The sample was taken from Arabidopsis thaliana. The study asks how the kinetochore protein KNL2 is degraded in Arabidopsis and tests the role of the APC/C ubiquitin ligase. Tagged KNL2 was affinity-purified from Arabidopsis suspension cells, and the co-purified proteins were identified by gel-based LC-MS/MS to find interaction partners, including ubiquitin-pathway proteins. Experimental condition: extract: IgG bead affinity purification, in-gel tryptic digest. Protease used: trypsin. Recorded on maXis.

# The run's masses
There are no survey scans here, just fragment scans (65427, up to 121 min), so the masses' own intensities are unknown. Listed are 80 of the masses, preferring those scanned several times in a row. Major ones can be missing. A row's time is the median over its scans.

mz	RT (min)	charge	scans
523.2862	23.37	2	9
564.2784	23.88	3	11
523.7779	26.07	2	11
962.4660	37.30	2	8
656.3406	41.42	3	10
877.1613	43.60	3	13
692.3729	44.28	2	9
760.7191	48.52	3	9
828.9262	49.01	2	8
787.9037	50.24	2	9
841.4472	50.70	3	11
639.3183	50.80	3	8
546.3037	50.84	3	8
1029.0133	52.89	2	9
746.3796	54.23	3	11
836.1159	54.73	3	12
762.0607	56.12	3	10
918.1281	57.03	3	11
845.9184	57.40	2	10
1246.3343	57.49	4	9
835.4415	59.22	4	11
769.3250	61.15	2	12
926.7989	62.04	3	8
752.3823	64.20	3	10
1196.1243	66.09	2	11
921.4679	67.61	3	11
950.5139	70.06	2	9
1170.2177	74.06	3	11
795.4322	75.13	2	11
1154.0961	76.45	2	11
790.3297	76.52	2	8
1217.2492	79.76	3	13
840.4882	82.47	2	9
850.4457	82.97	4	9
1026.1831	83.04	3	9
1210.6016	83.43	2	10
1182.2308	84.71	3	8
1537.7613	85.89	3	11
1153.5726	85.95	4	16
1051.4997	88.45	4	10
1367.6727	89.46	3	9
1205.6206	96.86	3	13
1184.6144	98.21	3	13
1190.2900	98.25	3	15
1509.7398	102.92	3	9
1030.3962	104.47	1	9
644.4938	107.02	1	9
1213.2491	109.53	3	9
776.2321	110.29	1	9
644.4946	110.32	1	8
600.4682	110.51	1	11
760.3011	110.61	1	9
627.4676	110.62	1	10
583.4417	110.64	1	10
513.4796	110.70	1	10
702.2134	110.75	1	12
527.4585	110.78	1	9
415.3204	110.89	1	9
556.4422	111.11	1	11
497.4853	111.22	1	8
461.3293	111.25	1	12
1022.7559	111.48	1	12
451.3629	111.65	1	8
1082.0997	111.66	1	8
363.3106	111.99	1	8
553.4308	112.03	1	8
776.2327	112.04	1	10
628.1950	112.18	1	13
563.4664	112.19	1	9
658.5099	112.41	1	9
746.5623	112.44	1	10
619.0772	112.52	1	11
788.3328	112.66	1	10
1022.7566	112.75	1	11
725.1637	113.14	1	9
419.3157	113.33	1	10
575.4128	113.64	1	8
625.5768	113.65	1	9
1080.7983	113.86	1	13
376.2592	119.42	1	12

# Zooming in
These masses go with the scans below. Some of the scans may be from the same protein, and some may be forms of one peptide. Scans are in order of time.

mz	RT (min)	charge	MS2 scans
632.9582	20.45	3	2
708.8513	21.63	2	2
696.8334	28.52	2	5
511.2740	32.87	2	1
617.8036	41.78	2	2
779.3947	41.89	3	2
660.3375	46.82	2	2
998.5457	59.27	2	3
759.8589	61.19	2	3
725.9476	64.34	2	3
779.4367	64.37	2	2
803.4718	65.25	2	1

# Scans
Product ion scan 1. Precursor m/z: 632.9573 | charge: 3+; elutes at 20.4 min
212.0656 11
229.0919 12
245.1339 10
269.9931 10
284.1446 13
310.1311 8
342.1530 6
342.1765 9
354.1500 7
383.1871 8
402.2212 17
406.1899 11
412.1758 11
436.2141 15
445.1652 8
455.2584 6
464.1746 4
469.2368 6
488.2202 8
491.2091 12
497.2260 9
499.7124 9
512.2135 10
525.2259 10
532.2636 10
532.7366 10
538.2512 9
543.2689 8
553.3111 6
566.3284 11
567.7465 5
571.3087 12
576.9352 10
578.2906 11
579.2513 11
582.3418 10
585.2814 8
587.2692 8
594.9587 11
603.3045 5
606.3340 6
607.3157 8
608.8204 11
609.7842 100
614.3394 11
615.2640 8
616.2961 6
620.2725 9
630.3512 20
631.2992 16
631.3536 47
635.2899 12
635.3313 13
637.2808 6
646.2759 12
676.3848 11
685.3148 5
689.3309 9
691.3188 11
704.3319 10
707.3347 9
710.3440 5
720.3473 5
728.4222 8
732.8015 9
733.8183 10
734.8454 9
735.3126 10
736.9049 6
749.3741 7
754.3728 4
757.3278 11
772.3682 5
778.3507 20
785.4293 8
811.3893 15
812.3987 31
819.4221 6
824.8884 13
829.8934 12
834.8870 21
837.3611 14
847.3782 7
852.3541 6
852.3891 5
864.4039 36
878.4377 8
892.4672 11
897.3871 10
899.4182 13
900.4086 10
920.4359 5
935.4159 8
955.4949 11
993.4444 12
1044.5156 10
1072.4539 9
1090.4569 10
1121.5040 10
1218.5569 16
Identified fragments: 864.4039: y7, 993.4444: y8 +E, 497.2260: y8^2+, 1121.5040: y9 +Q, 1218.5569: y10 +P, 609.7842: y10^2+, 691.3188: y11^2+ +Y, 778.3507: y13^2+ +SS, 834.8870: y14^2+ +I, 229.0919: b2 +NN, 342.1765: b3 +I, 847.3782: y7-NH3, 488.2202: y8-H2O^2+, 212.0656: b2-NH3
Proposed sequence: NNISSYPQETSDREEK
Posterior probability: 0.99

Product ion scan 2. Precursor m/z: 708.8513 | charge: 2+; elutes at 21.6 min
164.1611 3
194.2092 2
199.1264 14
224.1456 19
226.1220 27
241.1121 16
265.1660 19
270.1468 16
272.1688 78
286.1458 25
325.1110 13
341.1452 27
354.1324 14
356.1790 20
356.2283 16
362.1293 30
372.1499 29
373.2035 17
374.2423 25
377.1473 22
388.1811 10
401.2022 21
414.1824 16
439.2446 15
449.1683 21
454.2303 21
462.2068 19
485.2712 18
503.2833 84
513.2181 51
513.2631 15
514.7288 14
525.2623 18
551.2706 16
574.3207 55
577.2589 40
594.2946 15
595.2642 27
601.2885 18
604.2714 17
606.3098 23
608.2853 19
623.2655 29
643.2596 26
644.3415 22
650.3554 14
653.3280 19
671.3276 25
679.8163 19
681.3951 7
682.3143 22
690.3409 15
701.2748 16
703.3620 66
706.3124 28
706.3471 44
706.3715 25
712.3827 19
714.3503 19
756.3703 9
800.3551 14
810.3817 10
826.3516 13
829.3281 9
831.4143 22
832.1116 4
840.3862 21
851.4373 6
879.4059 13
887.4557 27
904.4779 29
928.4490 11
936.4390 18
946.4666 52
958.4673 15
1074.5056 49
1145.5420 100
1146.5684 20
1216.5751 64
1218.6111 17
Identified fragments: 374.2423: y3 +QVK, 503.2833: y4 +E, 574.3207: y5 +A, 703.3620: y6 +E, 831.4143: y7 +Q, 1074.5056: y9 +EN, 1145.5420: y10 +A, 1216.5751: y11 +A, 714.3503: b7, 356.2283: y3-H2O, 485.2712: y4-H2O, 928.4490: y8-NH3, 454.2303: b5-H2O, 826.3516: b8-NH3, 372.1499: int ENQ
Proposed sequence: SIAAENQEAEQVK
Posterior probability: 0.99

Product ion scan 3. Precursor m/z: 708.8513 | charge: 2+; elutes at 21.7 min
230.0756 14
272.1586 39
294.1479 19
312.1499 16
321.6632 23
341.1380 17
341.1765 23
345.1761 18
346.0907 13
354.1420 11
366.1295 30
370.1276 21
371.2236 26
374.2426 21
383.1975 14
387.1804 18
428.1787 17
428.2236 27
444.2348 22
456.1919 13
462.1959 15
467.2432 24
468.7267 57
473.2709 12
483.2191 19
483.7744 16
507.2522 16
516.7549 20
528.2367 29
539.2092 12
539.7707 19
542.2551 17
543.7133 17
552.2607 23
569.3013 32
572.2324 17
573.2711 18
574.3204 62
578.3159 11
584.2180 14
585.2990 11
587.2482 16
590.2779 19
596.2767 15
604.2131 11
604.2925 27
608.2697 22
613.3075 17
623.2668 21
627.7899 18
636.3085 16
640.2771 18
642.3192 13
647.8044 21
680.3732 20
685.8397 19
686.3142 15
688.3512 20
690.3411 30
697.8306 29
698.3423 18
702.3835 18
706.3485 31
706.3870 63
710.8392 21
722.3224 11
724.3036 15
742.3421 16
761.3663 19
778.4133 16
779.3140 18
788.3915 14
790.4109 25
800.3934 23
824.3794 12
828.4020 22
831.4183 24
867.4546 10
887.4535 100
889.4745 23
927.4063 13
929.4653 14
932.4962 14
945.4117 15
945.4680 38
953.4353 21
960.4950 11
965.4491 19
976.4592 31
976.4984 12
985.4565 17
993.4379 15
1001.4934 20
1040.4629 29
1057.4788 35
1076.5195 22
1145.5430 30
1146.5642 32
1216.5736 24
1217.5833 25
The same precursor as scan 2 and at about the same time. Recurring here: that scan's y3, y5, y7, y10 and y11.
Identified fragments: 374.2426: y3 +QVK, 574.3204: y5 +AE, 831.4183: y7 +QE, 945.4680: y8 +N, 1145.5430: y10 +AE, 573.2711: y10^2+, 1216.5736: y11 +A, 272.1586: b3 +SIA, 1057.4788: y9-NH3, 1217.5833: y11 M+1
Proposed sequence: SIAAENQEAEQVK
Posterior probability: 0.90

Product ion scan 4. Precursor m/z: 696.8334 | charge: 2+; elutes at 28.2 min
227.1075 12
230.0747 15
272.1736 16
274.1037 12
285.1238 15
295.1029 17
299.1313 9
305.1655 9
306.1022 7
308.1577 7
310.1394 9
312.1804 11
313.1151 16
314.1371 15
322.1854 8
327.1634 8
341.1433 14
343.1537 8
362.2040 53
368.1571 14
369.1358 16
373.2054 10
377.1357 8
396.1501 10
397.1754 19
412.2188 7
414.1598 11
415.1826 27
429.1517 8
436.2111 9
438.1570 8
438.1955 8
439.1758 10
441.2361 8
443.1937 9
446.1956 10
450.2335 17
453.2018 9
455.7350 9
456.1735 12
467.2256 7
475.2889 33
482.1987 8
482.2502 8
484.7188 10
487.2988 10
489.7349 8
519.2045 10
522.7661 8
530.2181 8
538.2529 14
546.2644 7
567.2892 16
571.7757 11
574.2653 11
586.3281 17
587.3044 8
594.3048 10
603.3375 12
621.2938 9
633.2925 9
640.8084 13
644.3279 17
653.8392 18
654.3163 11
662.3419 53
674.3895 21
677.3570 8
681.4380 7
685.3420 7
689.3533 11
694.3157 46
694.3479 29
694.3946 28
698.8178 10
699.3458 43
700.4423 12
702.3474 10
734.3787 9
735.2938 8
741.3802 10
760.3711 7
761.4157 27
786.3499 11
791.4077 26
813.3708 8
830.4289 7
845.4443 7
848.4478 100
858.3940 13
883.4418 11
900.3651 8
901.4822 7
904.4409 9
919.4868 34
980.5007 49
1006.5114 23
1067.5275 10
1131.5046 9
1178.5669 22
Identified fragments: nothing assigned
Proposed sequence: no confident match

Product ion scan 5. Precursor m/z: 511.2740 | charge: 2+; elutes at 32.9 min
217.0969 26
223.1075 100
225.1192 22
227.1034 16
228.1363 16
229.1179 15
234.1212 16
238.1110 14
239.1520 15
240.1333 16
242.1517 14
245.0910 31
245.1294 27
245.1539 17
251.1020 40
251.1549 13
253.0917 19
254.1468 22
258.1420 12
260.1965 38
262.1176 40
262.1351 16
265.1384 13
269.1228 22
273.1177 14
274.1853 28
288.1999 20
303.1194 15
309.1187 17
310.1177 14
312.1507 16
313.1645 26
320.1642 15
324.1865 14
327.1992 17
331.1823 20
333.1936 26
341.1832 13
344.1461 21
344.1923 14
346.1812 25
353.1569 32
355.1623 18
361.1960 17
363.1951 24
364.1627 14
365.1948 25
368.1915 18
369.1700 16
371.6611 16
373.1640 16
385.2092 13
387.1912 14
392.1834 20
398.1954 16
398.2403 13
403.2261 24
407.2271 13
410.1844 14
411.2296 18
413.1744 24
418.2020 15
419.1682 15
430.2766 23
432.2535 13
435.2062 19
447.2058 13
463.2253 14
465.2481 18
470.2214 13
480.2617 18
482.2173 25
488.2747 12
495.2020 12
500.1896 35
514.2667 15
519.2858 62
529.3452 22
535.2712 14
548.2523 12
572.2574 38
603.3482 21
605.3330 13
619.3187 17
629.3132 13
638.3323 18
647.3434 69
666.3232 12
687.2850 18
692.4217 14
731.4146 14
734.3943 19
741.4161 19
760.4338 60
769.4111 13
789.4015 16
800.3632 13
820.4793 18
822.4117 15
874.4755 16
Identified fragments: 432.2535: y4, 519.2858: y5 +S, 647.3434: y6 +Q, 760.4338: y7 +L, 874.4755: y8 +N, 262.1176: b2 +FN, 245.0910: b2-NH3, 234.1212: a2
Proposed sequence: FNLQSGISR
Posterior probability: 0.99

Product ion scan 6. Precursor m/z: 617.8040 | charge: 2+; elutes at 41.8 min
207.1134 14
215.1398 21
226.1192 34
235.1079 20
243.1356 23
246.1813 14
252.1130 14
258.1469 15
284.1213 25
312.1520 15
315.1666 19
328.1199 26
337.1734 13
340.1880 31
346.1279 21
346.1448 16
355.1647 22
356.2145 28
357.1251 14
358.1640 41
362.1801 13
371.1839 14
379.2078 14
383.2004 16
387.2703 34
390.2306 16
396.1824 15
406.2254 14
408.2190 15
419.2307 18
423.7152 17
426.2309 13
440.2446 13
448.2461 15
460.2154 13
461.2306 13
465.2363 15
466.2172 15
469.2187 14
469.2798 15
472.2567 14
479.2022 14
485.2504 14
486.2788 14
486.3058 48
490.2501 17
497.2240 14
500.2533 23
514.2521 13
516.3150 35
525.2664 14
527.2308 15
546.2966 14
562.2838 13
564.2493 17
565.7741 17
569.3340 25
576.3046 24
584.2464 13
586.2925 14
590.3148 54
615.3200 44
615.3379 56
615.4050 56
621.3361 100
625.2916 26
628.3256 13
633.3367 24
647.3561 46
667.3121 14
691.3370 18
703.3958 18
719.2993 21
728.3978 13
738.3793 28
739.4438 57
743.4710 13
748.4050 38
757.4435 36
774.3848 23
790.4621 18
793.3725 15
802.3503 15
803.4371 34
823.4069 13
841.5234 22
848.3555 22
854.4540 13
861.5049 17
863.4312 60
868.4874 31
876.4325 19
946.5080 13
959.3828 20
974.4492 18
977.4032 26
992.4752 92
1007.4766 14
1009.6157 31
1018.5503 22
Identified fragments: 387.2703: y3 +IVR, 516.3150: y4 +E, 647.3561: y5 +M, 748.4050: y6 +T, 863.4312: y7 +D, 992.4752: y8 +E, 243.1356: b2 +EI, 719.2993: b6, 215.1398: a2
Proposed sequence: EIEDTMEIVR
Posterior probability: 0.99

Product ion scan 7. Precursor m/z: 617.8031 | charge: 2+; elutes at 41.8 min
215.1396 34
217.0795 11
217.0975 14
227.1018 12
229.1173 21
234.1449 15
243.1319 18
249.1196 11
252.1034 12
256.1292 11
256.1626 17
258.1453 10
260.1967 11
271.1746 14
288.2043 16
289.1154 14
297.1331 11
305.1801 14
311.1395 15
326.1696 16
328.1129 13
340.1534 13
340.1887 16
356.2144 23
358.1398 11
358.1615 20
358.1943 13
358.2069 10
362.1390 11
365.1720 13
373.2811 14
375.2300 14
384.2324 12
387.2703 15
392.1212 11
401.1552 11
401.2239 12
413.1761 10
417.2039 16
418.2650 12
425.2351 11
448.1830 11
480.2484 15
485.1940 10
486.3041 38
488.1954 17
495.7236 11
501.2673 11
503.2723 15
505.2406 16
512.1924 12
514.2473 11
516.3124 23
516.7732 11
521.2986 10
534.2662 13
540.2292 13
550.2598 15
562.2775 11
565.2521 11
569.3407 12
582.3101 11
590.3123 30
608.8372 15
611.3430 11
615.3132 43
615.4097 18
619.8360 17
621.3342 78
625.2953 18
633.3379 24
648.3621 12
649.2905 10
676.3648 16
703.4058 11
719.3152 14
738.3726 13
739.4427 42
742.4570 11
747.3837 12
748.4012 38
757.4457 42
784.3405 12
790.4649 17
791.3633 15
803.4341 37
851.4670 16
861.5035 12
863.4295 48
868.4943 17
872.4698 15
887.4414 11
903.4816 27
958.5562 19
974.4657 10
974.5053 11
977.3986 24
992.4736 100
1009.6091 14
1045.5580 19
Same precursor as scan 6 and at about the same time. Shared peaks include that scan's b2, y3, y4, y6, y7 and y8.
Identified fragments: 387.2703: y3 +IVR, 516.3124: y4 +E, 748.4012: y6 +TM, 863.4295: y7 +D, 992.4736: y8 +E, 243.1319: b2 +EI, 974.4657: y8-H2O, 215.1396: a2
Proposed sequence: EIEDTMEIVR
Posterior probability: 0.98

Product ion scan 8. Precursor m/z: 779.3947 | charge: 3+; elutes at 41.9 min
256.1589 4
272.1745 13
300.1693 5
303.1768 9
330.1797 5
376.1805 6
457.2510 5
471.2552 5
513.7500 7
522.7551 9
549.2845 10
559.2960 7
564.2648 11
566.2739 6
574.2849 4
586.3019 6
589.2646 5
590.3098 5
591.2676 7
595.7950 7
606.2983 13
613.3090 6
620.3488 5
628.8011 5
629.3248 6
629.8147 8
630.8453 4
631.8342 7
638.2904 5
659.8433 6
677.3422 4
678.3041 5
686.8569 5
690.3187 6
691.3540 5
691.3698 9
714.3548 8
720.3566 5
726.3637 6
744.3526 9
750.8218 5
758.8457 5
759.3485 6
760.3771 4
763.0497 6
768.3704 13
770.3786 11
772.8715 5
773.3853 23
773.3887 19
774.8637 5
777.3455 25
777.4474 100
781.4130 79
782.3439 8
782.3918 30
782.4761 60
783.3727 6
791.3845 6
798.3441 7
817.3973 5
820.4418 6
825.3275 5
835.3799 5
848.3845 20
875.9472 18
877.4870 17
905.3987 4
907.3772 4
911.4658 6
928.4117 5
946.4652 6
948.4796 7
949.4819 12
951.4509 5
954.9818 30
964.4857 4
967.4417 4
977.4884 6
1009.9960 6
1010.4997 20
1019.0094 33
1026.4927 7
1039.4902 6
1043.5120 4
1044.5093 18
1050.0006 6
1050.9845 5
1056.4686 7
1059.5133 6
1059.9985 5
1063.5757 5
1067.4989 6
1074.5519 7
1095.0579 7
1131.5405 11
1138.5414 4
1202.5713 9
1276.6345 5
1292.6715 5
Identified fragments: 303.1768: y2 +QR, 589.2646: y5 +GND, 690.3187: y6 +T, 777.3455: y7 +S, 848.3845: y8 +A, 1044.5093: y10 +PV, 522.7551: y10^2+, 1131.5405: y11 +S, 566.2739: y11^2+, 1202.5713: y12 +A, 875.9472: y17^2+, 911.4658: y18^2+ +A, 954.9818: y19^2+ +S, 1019.0094: y20^2+ +Q, 300.1693: b2 +WL, 586.3019: b5 +QSA, 1292.6715: b12, 759.3485: y7-H2O, 1026.4927: y10-H2O, 513.7500: y10-H2O^2+, 782.3918: y15-NH3^2+, 946.4652: y19-NH3^2+, 1009.9960: y20-H2O^2+, 1010.4997: y20-NH3^2+, 559.2960: b10-NH3^2+, 686.8569: b13-NH3^2+, 272.1745: a2, 773.3887: p-H2O^3+
Proposed sequence: WLQSAGLQHLASPVASTGNDQR
Posterior probability: 0.99

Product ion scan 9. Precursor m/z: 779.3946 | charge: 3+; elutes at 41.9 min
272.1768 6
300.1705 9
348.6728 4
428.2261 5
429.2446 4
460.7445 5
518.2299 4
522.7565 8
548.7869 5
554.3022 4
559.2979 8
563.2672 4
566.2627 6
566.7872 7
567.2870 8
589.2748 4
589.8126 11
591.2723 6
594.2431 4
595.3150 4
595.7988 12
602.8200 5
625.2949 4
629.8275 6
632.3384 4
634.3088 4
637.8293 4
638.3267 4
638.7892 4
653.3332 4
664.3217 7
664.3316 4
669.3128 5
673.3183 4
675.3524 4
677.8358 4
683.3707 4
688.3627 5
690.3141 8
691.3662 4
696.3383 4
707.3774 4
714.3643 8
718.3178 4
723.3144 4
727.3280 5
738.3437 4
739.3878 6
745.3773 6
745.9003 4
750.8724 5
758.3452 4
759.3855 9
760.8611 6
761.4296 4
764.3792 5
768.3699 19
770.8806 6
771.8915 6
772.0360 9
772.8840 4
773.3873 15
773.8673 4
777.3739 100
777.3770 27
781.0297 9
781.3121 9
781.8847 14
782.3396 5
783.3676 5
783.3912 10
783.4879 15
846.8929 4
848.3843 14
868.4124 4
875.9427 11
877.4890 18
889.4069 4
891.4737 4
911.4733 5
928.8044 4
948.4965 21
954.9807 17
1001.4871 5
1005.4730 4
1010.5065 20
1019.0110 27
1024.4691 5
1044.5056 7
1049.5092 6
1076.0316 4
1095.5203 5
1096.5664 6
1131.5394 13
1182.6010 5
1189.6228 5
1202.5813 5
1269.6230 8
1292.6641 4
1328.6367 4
The same precursor as scan 8 and at about the same time. Recurring here: that scan's y10, y10^2+, y11, y12, y17^2+, y18^2+, y19^2+ and y20^2+.
Identified fragments: 589.2748: y5, 690.3141: y6 +T, 848.3843: y8 +AS, 1044.5056: y10 +PV, 522.7565: y10^2+, 1131.5394: y11 +S, 1202.5813: y12 +A, 875.9427: y17^2+, 911.4733: y18^2+ +A, 954.9807: y19^2+ +S, 1019.0110: y20^2+ +Q, 300.1705: b2 +WL, 428.2261: b3 +Q, 1292.6641: b12, 781.8847: y15-H2O^2+, 1010.5065: y20-NH3^2+, 739.3878: b7-NH3, 559.2979: b10-NH3^2+, 637.8293: b12-H2O^2+, 638.3267: b12-NH3^2+, 272.1768: a2, 773.3873: p-H2O^3+
Proposed sequence: WLQSAGLQHLASPVASTGNDQR
Posterior probability: 0.90

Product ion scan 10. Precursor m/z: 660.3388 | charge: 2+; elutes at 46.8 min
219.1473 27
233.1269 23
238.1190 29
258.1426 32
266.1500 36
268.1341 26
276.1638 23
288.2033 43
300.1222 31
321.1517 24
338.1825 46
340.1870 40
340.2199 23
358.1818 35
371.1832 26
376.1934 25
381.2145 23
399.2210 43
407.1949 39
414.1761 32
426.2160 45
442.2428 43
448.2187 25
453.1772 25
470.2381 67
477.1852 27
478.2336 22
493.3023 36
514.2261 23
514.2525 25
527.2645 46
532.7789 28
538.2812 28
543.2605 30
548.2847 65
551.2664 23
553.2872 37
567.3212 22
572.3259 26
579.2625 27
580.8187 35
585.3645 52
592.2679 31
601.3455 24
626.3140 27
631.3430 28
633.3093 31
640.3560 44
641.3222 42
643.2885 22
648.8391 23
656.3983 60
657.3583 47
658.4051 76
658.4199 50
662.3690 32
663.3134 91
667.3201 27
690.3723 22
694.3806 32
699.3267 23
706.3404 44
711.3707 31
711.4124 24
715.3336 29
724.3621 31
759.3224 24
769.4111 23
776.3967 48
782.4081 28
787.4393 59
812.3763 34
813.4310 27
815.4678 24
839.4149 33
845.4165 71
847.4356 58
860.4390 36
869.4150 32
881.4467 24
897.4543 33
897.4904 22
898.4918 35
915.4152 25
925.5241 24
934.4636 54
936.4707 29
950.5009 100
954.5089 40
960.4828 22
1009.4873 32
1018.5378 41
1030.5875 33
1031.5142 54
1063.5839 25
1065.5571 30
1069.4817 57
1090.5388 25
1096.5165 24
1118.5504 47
Identified fragments: 288.2033: y2 +LR, 548.2847: y4 +ME, 663.3134: y5 +D, 776.3967: y6 +L, 847.4356: y7 +A, 934.4636: y8 +S, 1031.5142: y9 +P, 1118.5504: y10 +S, 551.2664: y10-NH3^2+
Proposed sequence: SLSPSALDMELR selected as M+1
Posterior probability: 0.90

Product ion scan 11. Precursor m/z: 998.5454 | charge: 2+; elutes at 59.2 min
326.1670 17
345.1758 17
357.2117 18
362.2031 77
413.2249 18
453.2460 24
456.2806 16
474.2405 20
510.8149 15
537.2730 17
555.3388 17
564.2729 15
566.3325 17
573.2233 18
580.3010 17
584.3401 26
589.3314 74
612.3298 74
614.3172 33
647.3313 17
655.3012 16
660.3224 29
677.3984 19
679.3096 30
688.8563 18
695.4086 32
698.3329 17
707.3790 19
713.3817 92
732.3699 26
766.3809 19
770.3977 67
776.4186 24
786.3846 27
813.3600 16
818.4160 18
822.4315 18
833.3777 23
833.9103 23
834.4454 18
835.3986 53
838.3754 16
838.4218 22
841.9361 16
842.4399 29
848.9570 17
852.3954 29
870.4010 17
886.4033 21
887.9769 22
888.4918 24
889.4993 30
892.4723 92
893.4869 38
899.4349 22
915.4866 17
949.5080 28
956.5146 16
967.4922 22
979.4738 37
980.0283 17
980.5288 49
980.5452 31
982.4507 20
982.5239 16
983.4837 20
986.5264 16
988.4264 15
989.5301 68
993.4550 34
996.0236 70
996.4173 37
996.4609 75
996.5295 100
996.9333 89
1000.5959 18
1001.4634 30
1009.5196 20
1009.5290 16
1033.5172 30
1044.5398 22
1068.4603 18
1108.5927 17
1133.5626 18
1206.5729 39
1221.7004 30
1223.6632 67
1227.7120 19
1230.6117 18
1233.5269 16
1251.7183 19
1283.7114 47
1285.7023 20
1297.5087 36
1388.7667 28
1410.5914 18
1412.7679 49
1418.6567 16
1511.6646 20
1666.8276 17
Identified fragments: 362.2031: y3 +NTK, 589.3314: y5 +NI, 888.4918: y7 +LW, 1283.7114: y11, 1412.7679: y12 +E, 892.4723: y16^2+, 456.2806: b5, 584.3401: b6 +Q, 713.3817: b7 +E, 770.3977: b8 +G, 980.5452: b10 +PL, 1108.5927: b11 +Q, 1221.7004: b12 +L, 345.1758: y3-NH3, 566.3325: b6-H2O, 989.5301: p-H2O^2+, 357.2117: int LVGS
Proposed sequence: VLVGSQEGPLQLWNINTK
Posterior probability: 0.99

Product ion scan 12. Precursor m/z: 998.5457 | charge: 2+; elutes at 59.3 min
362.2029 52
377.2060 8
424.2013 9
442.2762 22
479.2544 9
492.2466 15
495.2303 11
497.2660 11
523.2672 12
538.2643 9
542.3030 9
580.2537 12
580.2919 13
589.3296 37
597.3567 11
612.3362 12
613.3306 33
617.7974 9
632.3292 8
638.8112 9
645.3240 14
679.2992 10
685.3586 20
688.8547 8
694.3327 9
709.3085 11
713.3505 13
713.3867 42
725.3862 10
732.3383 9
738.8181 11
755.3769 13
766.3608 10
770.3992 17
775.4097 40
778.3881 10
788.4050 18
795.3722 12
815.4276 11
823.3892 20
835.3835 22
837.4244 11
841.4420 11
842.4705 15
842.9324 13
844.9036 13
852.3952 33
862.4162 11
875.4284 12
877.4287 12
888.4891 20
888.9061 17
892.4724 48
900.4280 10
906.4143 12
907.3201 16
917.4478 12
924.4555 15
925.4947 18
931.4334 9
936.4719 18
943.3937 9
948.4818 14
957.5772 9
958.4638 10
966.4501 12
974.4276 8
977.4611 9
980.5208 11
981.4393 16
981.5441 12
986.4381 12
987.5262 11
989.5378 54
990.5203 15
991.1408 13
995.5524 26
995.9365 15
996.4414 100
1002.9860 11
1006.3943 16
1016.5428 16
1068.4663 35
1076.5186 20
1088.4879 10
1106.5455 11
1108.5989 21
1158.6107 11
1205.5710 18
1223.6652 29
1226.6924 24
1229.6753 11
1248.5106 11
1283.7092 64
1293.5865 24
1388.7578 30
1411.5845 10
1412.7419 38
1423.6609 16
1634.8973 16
The same precursor as scan 11 and at about the same time. Shared peaks include that scan's b8, b11, y3, y5, y7, y11, y12 and y16^2+.
Identified fragments: 362.2029: y3 +NTK, 589.3296: y5 +NI, 775.4097: y6 +W, 888.4891: y7 +L, 1016.5428: y8 +Q, 1226.6924: y10 +PL, 1283.7092: y11 +G, 1412.7419: y12 +E, 842.9324: y15^2+ +GSQ, 892.4724: y16^2+ +V, 713.3867: b7, 770.3992: b8 +G, 1108.5989: b11 +PLQ, 1634.8973: b15, 989.5378: p-H2O^2+
Proposed sequence: VLVGSQEGPLQLWNINTK
Posterior probability: 0.99

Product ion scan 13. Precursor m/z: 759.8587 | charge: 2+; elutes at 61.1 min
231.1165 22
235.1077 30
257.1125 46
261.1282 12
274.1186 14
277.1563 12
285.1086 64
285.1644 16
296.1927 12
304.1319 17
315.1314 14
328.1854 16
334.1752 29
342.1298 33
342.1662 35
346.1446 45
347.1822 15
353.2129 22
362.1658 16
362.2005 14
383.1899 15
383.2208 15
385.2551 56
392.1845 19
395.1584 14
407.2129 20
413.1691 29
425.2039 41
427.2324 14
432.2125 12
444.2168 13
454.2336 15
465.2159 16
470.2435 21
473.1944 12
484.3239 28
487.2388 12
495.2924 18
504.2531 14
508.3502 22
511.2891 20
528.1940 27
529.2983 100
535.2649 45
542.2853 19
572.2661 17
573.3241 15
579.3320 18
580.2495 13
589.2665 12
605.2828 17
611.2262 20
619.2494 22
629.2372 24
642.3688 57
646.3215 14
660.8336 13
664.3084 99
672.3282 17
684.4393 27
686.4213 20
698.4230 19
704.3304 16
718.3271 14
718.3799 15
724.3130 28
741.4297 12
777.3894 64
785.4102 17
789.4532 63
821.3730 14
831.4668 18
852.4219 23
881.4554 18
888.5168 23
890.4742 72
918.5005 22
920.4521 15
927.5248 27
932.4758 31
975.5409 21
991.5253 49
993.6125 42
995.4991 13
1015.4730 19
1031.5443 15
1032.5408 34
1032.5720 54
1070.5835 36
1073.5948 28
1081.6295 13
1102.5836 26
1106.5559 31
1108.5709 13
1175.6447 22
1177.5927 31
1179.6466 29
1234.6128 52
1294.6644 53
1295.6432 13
Identified fragments: nothing assigned
Proposed sequence: no reliable match

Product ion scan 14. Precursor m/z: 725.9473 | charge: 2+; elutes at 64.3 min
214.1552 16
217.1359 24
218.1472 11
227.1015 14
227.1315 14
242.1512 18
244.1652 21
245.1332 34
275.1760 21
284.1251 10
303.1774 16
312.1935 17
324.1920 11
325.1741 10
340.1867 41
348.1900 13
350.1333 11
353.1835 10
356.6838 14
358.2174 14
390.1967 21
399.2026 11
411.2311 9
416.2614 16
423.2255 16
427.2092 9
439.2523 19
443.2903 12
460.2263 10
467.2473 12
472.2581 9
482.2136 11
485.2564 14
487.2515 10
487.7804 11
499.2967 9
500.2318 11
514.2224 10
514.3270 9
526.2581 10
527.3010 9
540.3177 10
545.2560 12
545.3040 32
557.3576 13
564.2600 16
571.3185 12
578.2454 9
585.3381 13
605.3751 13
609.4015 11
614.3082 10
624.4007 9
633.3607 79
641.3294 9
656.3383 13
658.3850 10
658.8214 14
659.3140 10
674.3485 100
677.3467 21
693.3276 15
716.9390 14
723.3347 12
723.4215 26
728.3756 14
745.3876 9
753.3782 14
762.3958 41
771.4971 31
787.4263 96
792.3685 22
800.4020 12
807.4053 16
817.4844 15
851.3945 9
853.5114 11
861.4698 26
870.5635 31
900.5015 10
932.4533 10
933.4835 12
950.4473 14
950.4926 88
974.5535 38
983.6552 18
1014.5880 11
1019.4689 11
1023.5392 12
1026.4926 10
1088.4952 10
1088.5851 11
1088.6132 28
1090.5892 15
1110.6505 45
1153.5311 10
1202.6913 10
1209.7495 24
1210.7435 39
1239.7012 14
Identified fragments: 244.1652: y2 +PK, 557.3576: y5 +SLL, 771.4971: y7 +TL, 870.5635: y8 +V, 983.6552: y9 +L, 1209.7495: y11 +PE, 605.3751: y11^2+, 242.1512: b2 +QI, 214.1552: a2, 716.9390: p-H2O^2+
Proposed sequence: QIPELVTLSLLPK
Posterior probability: 0.85
Lower-ranked matches: another sequence or form - 0.15
Probably co-isolated: LTDSFLDGTSSVYLEELQR [z=3] - 303.1774: y2, 416.2614: y3, 545.3040: y4, 674.3485: y5, 677.3467: b6, 787.4263: y6, 950.4473: b9, 950.4926: y7

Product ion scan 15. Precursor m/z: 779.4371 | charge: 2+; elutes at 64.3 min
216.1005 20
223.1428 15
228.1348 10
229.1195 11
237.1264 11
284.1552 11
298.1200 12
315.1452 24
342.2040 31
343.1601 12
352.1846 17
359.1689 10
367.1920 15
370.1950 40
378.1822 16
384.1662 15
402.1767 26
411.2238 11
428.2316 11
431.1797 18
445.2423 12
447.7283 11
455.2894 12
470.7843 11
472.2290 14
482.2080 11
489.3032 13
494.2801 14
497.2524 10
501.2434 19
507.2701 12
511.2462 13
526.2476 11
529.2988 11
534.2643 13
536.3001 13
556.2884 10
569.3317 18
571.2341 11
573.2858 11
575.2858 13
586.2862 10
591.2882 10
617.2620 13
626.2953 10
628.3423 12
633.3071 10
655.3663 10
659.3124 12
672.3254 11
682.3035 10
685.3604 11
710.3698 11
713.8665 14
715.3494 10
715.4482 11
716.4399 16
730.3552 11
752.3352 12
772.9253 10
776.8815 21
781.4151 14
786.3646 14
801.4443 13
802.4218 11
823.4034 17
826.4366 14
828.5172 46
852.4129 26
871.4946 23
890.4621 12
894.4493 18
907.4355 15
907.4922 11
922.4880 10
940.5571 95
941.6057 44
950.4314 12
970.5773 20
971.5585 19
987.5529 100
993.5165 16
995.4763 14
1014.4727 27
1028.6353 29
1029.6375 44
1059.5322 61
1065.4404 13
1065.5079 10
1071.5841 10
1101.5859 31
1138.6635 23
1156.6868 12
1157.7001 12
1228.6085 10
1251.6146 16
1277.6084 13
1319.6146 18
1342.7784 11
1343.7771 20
Identified fragments: 715.4482: y6, 828.5172: y7 +I, 941.6057: y8 +L, 1028.6353: y9 +S, 1156.6868: y10 +Q, 1342.7784: y11 +W, 216.1005: b2 +SQ, 402.1767: b3 +W, 617.2620: b5 +QS, 730.3552: b6 +L, 1138.6635: y10-H2O, 384.1662: b3-H2O, 1157.7001: y10 M+1
Proposed sequence: SQWQSLINLDIIK
Posterior probability: 0.90

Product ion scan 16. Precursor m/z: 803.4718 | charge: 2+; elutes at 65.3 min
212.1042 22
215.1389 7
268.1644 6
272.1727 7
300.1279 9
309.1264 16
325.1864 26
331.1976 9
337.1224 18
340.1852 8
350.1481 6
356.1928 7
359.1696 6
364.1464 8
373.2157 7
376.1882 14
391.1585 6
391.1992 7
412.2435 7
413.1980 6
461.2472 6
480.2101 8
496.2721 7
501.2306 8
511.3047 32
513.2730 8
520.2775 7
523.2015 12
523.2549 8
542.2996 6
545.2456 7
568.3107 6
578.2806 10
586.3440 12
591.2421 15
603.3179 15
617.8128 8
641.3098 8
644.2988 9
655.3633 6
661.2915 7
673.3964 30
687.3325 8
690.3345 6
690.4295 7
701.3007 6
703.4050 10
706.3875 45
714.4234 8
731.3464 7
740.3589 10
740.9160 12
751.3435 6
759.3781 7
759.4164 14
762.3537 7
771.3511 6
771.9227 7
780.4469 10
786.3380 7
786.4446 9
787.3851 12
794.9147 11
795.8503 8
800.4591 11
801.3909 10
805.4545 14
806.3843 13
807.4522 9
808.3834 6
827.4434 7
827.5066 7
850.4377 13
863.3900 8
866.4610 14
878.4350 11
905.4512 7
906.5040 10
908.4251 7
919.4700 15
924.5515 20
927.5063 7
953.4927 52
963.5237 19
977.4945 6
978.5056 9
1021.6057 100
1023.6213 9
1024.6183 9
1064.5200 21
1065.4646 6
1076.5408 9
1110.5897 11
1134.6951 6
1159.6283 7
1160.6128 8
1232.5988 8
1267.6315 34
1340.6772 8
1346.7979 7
Identified fragments: 373.2157: y3 +PTR, 714.4234: y6 +IEV, 827.5066: y7 +L, 924.5515: y8 +P, 1021.6057: y9 +P, 511.3047: y9^2+, 1134.6951: y10 +I, 673.3964: y12^2+ +PN, 356.1928: y3-NH3, 568.3107: b5-NH3
Proposed sequence: LFPNIPPLIEVPTR
Posterior probability: 0.99

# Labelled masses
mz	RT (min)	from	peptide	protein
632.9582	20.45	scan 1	NNISSYPQETSDREEK	KIN13A
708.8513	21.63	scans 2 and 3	SIAAENQEAEQVK	FAS4
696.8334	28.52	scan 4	not assigned	-
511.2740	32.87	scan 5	FNLQSGISR	T1J1.5
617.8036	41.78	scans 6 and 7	EIEDTMEIVR	KIN13A
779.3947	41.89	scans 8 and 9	WLQSAGLQHLASPVASTGNDQR	KIN13A
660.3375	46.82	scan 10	SLSPSALDMELR selected as M+1	T1J1.5
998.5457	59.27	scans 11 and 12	VLVGSQEGPLQLWNINTK	T1J1.5
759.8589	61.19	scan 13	not assigned	-
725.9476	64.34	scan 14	QIPELVTLSLLPK	T1J1.5
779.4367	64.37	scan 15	SQWQSLINLDIIK	T1J1.5
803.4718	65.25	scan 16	LFPNIPPLIEVPTR	FAS4

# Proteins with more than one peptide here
- Scans 1, 6, 7, 8 and 9: 3 peptides of Kinesin-like protein KIN-13A (KIN13A, Q940B8). These scans cover residues 34-55, 624-639 and 724-733 of its 794 residues.
- Scans 2, 3 and 16: 2 peptides of ATP-dependent RNA helicase DEAH13 (FAS4, Q9C813). These scans cover residues 436-449 and 627-639 of its 1237 residues.
- Scans 5, 10, 11, 12, 14 and 15: 5 peptides of Putative WD-repeat membrane protein (T1J1.5, Q9ZPH3). These scans cover residues 161-178, 472-480, 710-735 and 820-831 of its 931 residues.